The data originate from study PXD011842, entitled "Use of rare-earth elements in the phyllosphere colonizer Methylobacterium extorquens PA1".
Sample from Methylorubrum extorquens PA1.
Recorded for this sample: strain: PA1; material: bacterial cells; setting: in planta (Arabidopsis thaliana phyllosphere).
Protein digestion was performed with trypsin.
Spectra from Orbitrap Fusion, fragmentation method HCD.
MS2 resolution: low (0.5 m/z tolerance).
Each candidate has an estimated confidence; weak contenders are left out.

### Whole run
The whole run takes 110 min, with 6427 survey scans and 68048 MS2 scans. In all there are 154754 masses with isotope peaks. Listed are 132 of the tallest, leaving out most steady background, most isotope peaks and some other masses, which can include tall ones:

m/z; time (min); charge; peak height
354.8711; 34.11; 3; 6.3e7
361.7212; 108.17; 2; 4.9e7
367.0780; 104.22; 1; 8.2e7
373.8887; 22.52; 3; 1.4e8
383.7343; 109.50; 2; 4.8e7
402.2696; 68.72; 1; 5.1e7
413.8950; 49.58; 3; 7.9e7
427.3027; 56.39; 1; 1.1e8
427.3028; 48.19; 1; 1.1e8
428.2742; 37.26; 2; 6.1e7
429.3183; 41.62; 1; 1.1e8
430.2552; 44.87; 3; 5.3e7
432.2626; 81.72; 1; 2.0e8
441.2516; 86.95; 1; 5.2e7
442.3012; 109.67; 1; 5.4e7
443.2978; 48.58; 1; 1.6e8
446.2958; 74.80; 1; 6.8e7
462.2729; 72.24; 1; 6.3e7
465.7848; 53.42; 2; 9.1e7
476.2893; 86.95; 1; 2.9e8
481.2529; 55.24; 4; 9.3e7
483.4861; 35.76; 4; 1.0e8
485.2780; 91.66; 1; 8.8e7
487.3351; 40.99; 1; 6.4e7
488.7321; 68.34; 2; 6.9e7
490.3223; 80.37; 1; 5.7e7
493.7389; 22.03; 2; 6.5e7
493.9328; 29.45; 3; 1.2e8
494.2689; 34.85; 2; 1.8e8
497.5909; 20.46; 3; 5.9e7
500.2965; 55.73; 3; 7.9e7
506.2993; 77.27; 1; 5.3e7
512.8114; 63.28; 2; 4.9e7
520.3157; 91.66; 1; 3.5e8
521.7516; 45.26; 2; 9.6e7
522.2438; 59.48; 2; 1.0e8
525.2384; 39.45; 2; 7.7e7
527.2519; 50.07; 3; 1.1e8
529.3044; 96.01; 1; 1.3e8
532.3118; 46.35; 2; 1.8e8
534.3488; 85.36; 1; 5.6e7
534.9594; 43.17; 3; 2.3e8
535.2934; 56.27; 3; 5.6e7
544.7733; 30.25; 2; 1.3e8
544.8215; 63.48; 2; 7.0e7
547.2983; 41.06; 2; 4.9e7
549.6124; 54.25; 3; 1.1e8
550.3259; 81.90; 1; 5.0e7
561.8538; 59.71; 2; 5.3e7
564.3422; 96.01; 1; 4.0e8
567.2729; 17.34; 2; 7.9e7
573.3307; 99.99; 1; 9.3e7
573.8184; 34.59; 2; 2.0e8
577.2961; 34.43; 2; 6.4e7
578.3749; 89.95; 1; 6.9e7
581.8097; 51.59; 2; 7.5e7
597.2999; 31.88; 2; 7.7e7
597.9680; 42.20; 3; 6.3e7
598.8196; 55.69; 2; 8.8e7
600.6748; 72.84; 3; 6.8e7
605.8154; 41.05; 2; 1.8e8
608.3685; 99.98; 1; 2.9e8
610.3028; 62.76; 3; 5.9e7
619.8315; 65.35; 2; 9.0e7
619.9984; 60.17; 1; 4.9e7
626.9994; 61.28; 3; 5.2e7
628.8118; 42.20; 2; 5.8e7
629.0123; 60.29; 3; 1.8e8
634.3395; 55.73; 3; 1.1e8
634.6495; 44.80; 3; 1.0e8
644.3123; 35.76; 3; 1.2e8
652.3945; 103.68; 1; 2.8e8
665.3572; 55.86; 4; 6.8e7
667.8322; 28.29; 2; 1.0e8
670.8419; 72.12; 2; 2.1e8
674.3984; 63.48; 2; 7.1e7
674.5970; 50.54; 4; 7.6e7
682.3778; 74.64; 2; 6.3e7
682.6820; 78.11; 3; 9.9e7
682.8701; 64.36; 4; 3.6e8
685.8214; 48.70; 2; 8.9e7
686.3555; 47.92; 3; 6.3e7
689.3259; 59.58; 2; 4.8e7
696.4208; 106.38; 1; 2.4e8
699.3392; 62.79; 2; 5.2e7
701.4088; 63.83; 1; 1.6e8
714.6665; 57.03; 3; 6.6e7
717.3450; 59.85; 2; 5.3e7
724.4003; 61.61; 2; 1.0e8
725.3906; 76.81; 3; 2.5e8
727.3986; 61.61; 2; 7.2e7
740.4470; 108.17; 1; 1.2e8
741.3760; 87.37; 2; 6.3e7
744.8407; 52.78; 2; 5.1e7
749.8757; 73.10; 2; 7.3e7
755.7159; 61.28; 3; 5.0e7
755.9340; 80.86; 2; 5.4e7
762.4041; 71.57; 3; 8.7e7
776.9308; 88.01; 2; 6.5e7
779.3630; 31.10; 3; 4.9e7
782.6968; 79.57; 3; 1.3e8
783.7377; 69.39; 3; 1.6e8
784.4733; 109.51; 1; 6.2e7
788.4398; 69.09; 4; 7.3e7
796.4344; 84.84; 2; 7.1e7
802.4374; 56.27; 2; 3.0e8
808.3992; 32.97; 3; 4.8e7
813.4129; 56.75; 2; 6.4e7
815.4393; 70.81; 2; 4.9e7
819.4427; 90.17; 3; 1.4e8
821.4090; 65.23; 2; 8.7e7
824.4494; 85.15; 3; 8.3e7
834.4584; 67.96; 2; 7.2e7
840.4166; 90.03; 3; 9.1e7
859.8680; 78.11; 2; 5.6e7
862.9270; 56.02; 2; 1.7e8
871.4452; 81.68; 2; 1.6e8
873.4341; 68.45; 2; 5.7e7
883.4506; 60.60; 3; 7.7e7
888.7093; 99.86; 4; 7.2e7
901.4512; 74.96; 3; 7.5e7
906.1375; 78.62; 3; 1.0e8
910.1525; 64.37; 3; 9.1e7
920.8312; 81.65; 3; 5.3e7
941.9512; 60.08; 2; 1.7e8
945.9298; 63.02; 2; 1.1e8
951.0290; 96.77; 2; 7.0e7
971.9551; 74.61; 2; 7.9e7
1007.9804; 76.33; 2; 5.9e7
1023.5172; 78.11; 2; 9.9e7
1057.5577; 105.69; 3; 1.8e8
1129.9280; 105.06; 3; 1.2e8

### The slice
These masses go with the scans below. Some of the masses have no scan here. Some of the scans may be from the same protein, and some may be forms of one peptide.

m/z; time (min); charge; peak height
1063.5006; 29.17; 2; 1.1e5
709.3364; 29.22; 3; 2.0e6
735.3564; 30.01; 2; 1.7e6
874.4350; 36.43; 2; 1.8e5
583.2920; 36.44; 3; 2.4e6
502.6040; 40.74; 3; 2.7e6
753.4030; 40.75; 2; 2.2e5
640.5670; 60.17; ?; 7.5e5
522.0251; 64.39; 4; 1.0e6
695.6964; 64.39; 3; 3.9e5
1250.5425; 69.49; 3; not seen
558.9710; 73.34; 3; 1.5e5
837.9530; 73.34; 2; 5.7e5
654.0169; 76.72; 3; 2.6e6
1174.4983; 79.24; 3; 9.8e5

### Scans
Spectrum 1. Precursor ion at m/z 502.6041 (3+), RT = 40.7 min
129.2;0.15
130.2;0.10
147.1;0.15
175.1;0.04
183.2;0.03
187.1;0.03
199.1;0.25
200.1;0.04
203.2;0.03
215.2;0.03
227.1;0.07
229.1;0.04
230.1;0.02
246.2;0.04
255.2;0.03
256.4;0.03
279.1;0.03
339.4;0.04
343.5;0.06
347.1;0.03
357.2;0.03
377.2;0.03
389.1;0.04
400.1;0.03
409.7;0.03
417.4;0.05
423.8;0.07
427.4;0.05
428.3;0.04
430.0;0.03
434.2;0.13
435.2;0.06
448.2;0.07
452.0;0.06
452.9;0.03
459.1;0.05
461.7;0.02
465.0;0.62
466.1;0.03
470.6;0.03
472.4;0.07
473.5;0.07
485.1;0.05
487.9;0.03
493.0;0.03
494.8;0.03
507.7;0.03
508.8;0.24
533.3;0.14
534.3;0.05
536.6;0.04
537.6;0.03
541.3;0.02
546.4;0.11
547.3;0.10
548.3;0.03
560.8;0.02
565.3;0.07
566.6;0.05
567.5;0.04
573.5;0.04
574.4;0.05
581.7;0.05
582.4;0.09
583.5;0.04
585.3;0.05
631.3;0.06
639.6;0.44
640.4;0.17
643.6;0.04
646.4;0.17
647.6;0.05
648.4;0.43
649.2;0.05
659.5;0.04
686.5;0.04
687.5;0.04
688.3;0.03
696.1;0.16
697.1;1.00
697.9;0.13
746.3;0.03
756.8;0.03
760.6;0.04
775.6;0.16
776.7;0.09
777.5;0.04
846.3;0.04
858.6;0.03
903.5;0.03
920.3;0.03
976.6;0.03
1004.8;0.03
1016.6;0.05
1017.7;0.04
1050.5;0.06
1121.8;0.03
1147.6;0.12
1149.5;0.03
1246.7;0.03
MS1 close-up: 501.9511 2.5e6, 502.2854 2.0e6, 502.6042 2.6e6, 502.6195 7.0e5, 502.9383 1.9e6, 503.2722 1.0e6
First choice: LPYRPATC(cam)VAMVK
Chance of being right: 0.99
Marked peaks: 147.1 y_1, 183.2 a_2, 246.2 y_2, 377.2 y_3, 448.2 y_4, 465.0 y_12^3+, 648.4 y_11^2+, 697.1 y_12^2+, 976.6 y_9

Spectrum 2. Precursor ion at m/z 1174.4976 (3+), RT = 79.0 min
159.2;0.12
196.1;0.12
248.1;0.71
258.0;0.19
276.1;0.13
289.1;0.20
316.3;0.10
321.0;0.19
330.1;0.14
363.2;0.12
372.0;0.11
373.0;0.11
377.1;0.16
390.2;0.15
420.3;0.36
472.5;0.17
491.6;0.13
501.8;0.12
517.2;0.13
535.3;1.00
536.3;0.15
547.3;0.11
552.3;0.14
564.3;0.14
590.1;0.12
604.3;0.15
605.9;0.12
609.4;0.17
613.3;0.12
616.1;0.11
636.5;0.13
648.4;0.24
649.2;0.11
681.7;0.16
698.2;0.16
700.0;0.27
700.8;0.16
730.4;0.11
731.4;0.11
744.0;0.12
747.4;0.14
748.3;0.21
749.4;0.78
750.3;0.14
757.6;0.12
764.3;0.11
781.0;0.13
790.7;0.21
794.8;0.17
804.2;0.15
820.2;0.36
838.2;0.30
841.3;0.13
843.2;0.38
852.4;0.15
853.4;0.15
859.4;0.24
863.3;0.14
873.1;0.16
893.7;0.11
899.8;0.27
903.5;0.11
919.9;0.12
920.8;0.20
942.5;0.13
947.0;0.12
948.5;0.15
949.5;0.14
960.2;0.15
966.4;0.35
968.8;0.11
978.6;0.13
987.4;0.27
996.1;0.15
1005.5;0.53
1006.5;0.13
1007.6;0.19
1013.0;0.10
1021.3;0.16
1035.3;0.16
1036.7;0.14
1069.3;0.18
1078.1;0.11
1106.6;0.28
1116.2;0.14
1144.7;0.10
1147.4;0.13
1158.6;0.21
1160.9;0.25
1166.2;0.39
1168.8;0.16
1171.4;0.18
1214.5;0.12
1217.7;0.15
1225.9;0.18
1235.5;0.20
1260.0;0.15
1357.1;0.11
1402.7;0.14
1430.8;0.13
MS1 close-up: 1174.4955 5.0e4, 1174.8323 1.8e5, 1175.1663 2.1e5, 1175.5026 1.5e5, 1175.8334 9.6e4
First choice: AC(cam)TDSGC(cam)TLSC(cam)DAGEVLASATC(cam)QTGGAATLDGDTK
Chance of being right: 0.99
Marked peaks: 248.1 y_2, 363.2 y_3, 420.3 y_4, 517.2 b_5-18 or y_5-18, 535.3 y_5, 536.3 y_5 13C, 564.3 a_6, 648.4 y_6, 649.2 y_6 13C, 731.4 y_7-18, 749.4 y_7, 750.3 y_7 13C, 948.5 y_10, 966.4 b_9, 978.6 b_19^2+, 1005.5 y_11, 1006.5 y_11 13C, 1106.6 y_12, 1144.7 b_22^2+, 1168.8 precursor-18^3+, 1235.5 y_25^2+

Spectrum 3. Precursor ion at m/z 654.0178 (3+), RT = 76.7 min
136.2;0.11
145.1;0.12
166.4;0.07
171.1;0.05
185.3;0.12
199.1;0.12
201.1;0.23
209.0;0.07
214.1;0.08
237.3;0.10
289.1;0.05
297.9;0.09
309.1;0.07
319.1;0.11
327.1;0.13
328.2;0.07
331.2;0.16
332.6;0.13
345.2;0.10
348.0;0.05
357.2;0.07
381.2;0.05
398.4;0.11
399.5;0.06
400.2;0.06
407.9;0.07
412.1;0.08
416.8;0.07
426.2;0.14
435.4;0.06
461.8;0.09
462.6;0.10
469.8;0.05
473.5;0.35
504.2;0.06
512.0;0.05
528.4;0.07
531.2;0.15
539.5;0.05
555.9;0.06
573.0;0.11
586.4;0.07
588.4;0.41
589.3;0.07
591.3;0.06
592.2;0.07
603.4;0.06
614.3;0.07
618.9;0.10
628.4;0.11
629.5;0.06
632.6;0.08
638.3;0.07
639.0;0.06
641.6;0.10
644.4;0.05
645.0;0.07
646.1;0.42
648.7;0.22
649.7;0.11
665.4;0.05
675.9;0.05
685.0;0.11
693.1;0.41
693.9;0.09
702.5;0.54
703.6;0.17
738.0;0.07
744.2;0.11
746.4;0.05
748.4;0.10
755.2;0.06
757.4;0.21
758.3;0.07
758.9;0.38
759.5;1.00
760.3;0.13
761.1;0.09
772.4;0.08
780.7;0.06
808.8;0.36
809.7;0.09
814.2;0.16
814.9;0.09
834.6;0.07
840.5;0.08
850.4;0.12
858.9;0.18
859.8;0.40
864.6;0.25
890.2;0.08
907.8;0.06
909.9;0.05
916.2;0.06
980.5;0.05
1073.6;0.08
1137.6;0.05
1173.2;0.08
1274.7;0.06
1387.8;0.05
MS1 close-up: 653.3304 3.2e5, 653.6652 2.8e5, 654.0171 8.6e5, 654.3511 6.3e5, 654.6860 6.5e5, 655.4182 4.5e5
First choice: SGVTVILDDDISVLSDRR
Chance of being right: 0.99
Marked peaks: 145.1 b_2, 327.1 b_4-18, 331.2 y_2, 345.2 b_4, 416.8 y_7^2+, 426.2 b_5-18, 473.5 y_8^2+, 531.2 y_9^2+, 588.4 y_10^2+, 628.4 y_5-18, 629.5 y_5-18 13C, 646.1 y_11^2+, 702.5 y_12^2+, 758.9 y_13^2+, 808.8 y_14^2+, 858.9 y_15^2+

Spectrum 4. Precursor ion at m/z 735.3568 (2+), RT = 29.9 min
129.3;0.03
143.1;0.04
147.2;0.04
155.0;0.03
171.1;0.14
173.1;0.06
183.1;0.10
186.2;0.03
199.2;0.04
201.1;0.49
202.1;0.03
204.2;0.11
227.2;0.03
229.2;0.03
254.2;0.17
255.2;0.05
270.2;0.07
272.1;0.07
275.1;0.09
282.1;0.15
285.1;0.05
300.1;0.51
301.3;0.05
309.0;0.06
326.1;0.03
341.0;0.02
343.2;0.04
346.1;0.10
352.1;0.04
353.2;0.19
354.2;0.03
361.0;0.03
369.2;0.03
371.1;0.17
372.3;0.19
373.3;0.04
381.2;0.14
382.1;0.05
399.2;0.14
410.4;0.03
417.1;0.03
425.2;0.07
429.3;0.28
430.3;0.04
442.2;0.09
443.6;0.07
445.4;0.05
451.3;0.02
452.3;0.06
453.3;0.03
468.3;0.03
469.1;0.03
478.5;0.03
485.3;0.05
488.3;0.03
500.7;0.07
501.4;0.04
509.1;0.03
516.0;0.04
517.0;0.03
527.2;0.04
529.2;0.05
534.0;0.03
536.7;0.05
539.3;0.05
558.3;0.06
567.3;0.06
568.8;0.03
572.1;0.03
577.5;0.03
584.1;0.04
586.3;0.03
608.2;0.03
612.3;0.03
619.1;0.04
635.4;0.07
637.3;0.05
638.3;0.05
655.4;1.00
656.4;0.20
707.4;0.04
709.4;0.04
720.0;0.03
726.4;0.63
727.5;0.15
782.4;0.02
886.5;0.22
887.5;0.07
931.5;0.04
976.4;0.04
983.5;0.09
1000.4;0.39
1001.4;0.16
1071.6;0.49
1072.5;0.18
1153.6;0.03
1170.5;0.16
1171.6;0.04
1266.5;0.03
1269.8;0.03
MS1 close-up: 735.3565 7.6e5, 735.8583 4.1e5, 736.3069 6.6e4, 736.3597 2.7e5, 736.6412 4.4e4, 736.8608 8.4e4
First choice: EAVVANC(cam)APEGPAGK
Chance of being right: 0.99
Marked peaks: 147.2 y_1, 173.1 a_2, 183.1 b_2-18, 186.2 y_2-18, 201.1 b_2, 204.2 y_2, 275.1 y_3, 282.1 b_3-18, 300.1 b_3, 372.3 y_4, 373.3 y_4 13C, 381.2 b_4-18, 382.1 b_4-18 13C, 399.2 b_4, 429.3 y_5, 430.3 y_5 13C, 442.2 a_5, 452.3 b_5-18, 558.3 y_6, 567.3 b_6-17, 635.4 y_13^2+, 637.3 y_7-18, 655.4 y_7, 656.4 y_7 13C, 709.4 y_8-17, 886.5 y_9, 887.5 y_9 13C, 1000.4 y_10, 1001.4 y_10 13C, 1071.6 y_11, 1072.5 y_11 13C, 1153.6 y_12-17, 1170.5 y_12, 1171.6 y_12 13C

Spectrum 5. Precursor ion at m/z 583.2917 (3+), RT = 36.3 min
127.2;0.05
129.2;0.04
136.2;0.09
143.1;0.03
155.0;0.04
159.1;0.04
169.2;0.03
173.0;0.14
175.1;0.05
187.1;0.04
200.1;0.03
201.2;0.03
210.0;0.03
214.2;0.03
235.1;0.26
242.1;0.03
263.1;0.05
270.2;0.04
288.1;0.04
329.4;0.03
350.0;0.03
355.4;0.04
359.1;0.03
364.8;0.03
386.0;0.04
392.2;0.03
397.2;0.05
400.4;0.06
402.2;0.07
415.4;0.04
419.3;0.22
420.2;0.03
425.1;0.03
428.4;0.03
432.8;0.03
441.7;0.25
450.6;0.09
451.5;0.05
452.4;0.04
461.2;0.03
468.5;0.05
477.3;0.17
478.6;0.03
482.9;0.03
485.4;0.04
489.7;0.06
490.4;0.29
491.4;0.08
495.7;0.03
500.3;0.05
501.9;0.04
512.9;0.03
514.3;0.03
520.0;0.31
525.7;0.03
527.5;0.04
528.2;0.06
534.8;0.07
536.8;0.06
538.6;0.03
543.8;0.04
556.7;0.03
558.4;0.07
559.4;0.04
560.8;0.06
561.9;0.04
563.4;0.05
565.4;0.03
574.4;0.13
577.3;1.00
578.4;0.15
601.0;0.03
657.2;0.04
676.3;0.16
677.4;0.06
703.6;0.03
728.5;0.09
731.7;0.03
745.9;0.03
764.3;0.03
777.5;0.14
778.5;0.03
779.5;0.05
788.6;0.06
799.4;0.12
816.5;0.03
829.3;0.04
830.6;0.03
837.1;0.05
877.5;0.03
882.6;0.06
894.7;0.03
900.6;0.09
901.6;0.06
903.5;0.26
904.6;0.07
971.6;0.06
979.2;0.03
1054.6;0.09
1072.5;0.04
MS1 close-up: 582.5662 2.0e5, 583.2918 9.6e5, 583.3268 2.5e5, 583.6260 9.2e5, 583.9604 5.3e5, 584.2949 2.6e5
First choice: GDPGSKGETAATVSAPFR
Chance of being right: 0.99
Marked peaks: 155.0 b_2-18, 173.0 b_2, 175.1 y_1, 242.1 a_3, 270.2 b_3, 419.3 y_3, 420.2 y_3 13C, 441.7 b_10-18^2+, 450.6 b_10^2+, 477.3 b_11-18^2+, 490.4 y_4, 491.4 y_4 13C, 520.0 y_16-18^3+, 577.3 y_5, 578.4 y_5 13C, 676.3 y_6, 677.4 y_6 13C, 728.5 b_8, 777.5 y_7, 778.5 y_7 13C, 829.3 b_9, 900.6 b_10, 1054.6 b_12-18, 1072.5 b_12

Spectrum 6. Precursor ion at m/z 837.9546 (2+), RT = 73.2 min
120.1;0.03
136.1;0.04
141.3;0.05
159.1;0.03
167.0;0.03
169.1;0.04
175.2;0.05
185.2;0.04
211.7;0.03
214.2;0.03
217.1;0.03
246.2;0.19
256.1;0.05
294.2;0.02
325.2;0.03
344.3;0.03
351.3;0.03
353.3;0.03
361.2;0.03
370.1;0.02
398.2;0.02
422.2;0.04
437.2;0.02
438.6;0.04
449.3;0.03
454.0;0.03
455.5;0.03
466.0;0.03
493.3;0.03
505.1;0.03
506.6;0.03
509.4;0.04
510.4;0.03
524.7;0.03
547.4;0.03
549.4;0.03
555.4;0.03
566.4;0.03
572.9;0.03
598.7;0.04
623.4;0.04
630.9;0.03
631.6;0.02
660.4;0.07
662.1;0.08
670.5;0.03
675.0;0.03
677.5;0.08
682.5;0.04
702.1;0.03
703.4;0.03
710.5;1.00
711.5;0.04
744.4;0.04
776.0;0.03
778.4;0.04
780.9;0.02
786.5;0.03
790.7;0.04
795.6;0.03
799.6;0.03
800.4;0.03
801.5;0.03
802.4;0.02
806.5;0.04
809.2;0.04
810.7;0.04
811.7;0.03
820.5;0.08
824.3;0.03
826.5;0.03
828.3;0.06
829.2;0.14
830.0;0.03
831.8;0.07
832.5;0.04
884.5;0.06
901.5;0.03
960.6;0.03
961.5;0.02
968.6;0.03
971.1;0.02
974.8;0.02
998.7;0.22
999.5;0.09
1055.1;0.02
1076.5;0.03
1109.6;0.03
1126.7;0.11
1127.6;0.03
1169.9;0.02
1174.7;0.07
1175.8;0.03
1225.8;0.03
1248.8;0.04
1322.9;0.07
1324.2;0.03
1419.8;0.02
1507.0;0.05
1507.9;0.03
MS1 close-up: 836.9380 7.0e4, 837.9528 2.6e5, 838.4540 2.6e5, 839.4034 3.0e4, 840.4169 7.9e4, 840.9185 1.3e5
First choice: APSPPVQPIQIWDAR
Chance of being right: 0.99
Marked peaks: 141.3 a_2, 159.1 imm W, 169.1 b_2, 175.2 y_1, 246.2 y_2, 353.3 b_4, 361.2 y_3, 422.2 a_5, 547.4 y_4, 549.4 b_6, 662.1 y_11^2+, 677.5 b_7, 710.5 y_12^2+, 829.2 precursor-18^2+, 884.5 y_7-17, 901.5 y_7, 998.7 y_8, 999.5 y_8 13C, 1109.6 y_9-17, 1126.7 y_9, 1127.6 y_9 13C, 1225.8 y_10, 1322.9 y_11, 1419.8 y_12, 1507.0 y_13, 1507.9 y_13 13C

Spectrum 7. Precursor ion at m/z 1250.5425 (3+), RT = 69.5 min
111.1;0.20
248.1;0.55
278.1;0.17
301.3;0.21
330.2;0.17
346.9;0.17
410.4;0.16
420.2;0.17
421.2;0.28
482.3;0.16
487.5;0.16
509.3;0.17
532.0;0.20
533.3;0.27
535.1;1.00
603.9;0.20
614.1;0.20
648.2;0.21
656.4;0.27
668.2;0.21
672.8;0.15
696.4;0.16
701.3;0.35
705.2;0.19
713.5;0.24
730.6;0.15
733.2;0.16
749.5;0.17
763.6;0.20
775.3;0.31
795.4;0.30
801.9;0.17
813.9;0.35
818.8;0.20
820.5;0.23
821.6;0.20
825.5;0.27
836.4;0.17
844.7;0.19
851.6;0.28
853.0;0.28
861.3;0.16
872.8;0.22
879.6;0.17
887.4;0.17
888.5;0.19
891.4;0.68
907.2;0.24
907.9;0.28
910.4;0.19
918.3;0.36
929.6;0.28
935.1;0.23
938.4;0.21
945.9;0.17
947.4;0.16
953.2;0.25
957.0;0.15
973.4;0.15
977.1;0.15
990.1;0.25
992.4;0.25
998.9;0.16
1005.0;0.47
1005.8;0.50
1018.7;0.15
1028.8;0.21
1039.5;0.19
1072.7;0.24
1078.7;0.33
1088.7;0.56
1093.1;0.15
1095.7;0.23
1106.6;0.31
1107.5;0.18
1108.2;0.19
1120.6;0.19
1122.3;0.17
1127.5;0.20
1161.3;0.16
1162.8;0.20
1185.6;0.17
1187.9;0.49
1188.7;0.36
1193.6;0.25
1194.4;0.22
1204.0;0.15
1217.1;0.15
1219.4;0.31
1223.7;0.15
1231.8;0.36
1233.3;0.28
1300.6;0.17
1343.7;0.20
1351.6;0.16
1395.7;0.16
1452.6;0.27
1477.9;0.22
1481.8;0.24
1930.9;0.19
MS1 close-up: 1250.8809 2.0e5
First choice: ARAC(cam)TDSGC(cam)TLSC(cam)DAGEVLASATC(cam)QTGGAATLDGDTK isolated at M+1
Chance of being right: 0.65
Not ruled out: ARAC(cam)TDSGC(cam)TLSC(cam)DAGEVLASATC(cam)Q(deam)TGGAATLDGDTK [0.25]
Marked peaks for the leading candidate: 248.1 y_2, 410.4 b_8^2+, 420.2 y_4, 535.1 y_5, 648.2 y_6, 749.5 y_7, 813.9 b_15^2+, 820.5 y_8, 891.4 y_9, 947.4 b_18-18^2+, 1005.8 y_11, 1039.5 b_20-18^2+, 1088.7 y_23-18^2+ or y_12-18, 1106.6 y_12, 1107.5 y_12 13C, 1127.5 b_22^2+, 1193.6 b_11, 1194.4 b_11 13C

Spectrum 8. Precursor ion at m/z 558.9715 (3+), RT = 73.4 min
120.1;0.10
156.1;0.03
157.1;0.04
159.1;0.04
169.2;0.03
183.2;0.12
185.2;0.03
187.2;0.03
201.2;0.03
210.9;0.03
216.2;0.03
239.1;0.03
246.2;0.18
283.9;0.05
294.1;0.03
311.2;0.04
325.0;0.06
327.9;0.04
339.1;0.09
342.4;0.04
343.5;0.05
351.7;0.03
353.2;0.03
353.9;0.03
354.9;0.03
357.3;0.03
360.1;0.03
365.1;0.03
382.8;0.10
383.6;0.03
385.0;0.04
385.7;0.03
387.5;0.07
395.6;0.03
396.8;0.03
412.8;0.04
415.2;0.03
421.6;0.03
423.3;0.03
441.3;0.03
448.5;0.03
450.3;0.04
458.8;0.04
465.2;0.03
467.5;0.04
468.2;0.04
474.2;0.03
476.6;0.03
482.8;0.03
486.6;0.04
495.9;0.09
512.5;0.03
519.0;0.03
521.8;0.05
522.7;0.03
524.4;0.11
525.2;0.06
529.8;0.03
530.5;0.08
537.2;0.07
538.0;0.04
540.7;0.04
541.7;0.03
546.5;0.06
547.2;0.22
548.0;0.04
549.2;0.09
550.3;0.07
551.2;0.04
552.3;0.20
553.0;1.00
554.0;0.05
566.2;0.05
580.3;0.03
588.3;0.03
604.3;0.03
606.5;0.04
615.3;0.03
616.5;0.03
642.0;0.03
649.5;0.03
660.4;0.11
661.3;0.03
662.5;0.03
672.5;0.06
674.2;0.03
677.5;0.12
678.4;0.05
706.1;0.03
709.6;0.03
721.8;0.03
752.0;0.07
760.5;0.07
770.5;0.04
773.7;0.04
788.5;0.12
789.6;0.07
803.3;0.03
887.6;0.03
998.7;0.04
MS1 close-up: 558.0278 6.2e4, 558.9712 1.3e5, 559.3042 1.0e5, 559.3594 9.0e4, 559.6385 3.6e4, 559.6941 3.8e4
The same neutral mass as scan 6, at another charge and at about the same time. Shared peaks include scan 6's b_2, b_4, b_6, b_7, y_2 and y_4.
First choice: APSPPVQPIQIWDAR
Chance of being right: 0.99
Marked peaks: 159.1 imm W, 169.2 b_2, 246.2 y_2, 339.1 b_7^2+, 353.2 b_4, 450.3 b_5, 547.2 y_4, 549.2 b_6, 553.0 precursor-18^3+, 660.4 y_5, 661.3 y_5 13C, 677.5 b_7, 678.4 b_7 13C, 788.5 y_6, 789.6 y_6 13C, 887.6 b_9

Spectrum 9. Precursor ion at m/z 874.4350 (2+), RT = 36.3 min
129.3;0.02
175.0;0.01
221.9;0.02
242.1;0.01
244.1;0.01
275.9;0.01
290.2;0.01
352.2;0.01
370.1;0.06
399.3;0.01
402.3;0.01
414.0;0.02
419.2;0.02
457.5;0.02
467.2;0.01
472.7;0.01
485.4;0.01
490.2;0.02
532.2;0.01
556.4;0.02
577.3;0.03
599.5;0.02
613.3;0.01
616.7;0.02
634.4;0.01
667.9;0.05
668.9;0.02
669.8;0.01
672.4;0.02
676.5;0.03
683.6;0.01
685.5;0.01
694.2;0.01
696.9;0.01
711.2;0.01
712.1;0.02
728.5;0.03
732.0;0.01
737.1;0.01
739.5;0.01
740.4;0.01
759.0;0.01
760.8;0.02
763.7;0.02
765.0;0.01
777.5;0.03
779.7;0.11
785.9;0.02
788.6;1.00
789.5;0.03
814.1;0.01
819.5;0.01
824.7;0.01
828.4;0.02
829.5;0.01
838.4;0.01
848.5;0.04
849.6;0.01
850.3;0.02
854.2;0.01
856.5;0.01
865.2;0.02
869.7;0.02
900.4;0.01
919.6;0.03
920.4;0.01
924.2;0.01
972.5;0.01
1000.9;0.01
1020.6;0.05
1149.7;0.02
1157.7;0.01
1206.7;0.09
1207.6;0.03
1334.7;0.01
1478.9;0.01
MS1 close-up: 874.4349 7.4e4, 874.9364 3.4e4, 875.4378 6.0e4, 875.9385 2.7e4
The same neutral mass as scan 5, at another charge and at about the same time. The peaks in common include that scan's b_8, y_3, y_5, y_6 and y_7.
First choice: GDPGSKGETAATVSAPFR
Chance of being right: 0.99
Marked peaks: 419.2 y_3, 577.3 y_5, 667.9 y_13^2+, 676.5 y_6, 728.5 b_8, 777.5 y_7, 779.7 y_16-18^2+, 788.6 y_16^2+, 848.5 y_8, 849.6 y_8 13C, 919.6 y_9, 1020.6 y_10, 1206.7 y_12, 1207.6 y_12 13C

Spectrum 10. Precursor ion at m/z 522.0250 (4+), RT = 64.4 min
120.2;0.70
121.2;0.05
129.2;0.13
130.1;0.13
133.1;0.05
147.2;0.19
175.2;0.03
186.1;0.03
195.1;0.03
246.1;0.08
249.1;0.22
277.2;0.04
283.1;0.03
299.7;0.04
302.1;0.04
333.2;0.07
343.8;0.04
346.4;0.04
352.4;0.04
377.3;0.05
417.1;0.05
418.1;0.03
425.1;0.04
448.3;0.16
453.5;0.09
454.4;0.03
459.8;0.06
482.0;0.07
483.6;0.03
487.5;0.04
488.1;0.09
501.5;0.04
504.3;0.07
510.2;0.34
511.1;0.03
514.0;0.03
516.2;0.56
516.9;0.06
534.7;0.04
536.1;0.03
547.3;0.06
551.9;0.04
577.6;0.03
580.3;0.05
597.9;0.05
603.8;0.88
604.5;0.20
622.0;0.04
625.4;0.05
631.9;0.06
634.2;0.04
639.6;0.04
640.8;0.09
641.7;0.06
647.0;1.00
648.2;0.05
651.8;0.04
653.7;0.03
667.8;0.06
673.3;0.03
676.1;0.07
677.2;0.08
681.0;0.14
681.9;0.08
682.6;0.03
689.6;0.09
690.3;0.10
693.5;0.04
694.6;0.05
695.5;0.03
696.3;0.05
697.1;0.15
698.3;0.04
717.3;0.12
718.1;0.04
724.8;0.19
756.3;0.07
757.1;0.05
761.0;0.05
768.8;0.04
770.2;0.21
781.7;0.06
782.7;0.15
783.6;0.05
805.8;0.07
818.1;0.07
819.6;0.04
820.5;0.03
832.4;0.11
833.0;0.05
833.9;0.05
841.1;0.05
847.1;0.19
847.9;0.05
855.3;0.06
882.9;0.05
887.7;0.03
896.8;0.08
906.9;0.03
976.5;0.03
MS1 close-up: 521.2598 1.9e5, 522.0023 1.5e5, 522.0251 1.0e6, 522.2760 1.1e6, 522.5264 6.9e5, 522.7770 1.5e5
Compared with scan 1, the neutral mass is about 579.28 Da heavier. Recurring here: that scan's y_1, y_2, y_3, y_4, y_9 and y_12^2+.
First choice: FEFRLPYRPATC(cam)VAMVK
Chance of being right: 0.99
Marked peaks: 120.2 imm F, 129.2 y_1-18, 147.2 y_1, 246.1 y_2, 249.1 a_2, 277.2 b_2, 377.3 y_3, 448.3 y_4, 547.3 y_5, 580.3 b_4, 603.8 b_9^2+ or y_15^3+, 647.0 y_16^3+ or b_16^3+, 681.0 b_11-18^2+, 690.3 y_6-17 or b_11^2+, 693.5 b_5, 697.1 y_12^2+, 770.2 b_12^2+, 976.5 y_9

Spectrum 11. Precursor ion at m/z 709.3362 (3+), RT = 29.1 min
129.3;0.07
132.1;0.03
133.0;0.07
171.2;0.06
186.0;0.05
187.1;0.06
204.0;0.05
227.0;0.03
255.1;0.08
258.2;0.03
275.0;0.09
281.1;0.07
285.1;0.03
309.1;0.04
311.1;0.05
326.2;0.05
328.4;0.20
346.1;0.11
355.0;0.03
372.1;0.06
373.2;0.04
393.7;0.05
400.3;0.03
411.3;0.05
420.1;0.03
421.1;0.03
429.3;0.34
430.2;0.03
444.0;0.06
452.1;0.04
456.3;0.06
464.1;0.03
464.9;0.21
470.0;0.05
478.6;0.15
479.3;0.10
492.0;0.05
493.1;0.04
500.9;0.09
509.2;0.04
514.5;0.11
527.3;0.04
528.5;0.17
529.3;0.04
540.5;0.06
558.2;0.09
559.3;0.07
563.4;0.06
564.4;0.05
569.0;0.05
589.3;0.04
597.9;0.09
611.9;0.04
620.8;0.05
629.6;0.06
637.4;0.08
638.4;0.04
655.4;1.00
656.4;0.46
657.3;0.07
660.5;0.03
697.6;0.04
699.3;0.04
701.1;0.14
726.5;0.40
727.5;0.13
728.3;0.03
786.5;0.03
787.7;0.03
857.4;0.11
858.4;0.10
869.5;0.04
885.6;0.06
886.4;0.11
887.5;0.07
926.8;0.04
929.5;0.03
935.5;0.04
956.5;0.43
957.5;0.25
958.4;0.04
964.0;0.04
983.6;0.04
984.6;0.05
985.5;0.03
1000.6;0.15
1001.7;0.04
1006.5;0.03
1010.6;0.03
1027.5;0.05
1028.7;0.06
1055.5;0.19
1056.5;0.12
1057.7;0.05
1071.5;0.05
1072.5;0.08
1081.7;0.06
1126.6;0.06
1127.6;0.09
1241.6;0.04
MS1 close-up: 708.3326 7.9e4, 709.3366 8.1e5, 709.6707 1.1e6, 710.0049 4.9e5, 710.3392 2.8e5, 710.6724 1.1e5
Against scan 4, this peptide measures about 656.29 Da heavier. Recurring here: scan 4's y_2, y_3, y_5, y_6, y_7, y_9, y_10 and y_11. Moved by the same mass: that scan's b_2 to 857.4 (b_8 here), b_3 to 956.5 (b_9 here), b_4 to 1055.5 (b_10 here).
First choice: AGENEREAVVANC(cam)APEGPAGK
Chance of being right: 0.99
Marked peaks: 204.0 y_2, 275.0 y_3, 328.4 y_7^2+, 429.3 y_5, 430.2 y_5 13C, 478.6 b_9^2+, 500.9 y_10^2+, 528.5 b_10^2+, 558.2 y_6, 637.4 y_7-18, 655.4 y_7, 656.4 y_7 13C, 701.1 b_13^2+, 726.5 y_8, 727.5 y_8 13C, 786.5 b_7, 857.4 b_8, 886.4 y_9, 887.5 y_9 13C, 956.5 b_9, 957.5 b_9 13C, 1000.6 y_10, 1001.7 y_10 13C, 1055.5 b_10, 1056.5 b_10 13C, 1071.5 y_11, 1126.6 b_11

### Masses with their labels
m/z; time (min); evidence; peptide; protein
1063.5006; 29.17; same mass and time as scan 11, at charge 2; AGENEREAVVANC(cam)APEGPAGK; Collagen-like protein (A0A2N9AX65)
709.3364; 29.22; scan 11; AGENEREAVVANC(cam)APEGPAGK; Collagen-like protein (A0A2N9AX65)
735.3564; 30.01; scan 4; EAVVANC(cam)APEGPAGK; Collagen-like protein (A0A2N9AX65)
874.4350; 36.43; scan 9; GDPGSKGETAATVSAPFR; Collagen-like protein (A0A2N9AX65)
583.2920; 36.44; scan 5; GDPGSKGETAATVSAPFR; Collagen-like protein (A0A2N9AX65)
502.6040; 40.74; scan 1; LPYRPATC(cam)VAMVK; Collagen-like protein (A0A2N9AX65)
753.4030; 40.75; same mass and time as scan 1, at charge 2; LPYRPATC(cam)VAMVK; Collagen-like protein (A0A2N9AX65)
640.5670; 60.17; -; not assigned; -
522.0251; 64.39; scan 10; FEFRLPYRPATC(cam)VAMVK; Collagen-like protein (A0A2N9AX65)
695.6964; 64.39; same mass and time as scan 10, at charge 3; FEFRLPYRPATC(cam)VAMVK; Collagen-like protein (A0A2N9AX65)
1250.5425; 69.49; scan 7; ARAC(cam)TDSGC(cam)TLSC(cam)DAGEVLASATC(cam)QTGGAATLDGDTK isolated at M+1 (uncertain); a variant or close relative of Collagen-like protein (A0A2N9AX65)
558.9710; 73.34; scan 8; APSPPVQPIQIWDAR; Collagen-like protein (A0A2N9AX65)
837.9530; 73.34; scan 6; APSPPVQPIQIWDAR; Collagen-like protein (A0A2N9AX65)
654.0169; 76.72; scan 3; SGVTVILDDDISVLSDRR; Collagen-like protein (A0A2N9AX65)
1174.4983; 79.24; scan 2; AC(cam)TDSGC(cam)TLSC(cam)DAGEVLASATC(cam)QTGGAATLDGDTK; a variant or close relative of Collagen-like protein (A0A2N9AX65)

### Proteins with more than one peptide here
- Scans 1, 2, 3, 4, 5, 6, 7, 8, 9, 10 and 11: 9 peptides of Collagen-like protein (TK0001_5335, A0A2N9AX65, Methylorubrum extorquens) or of its close relatives.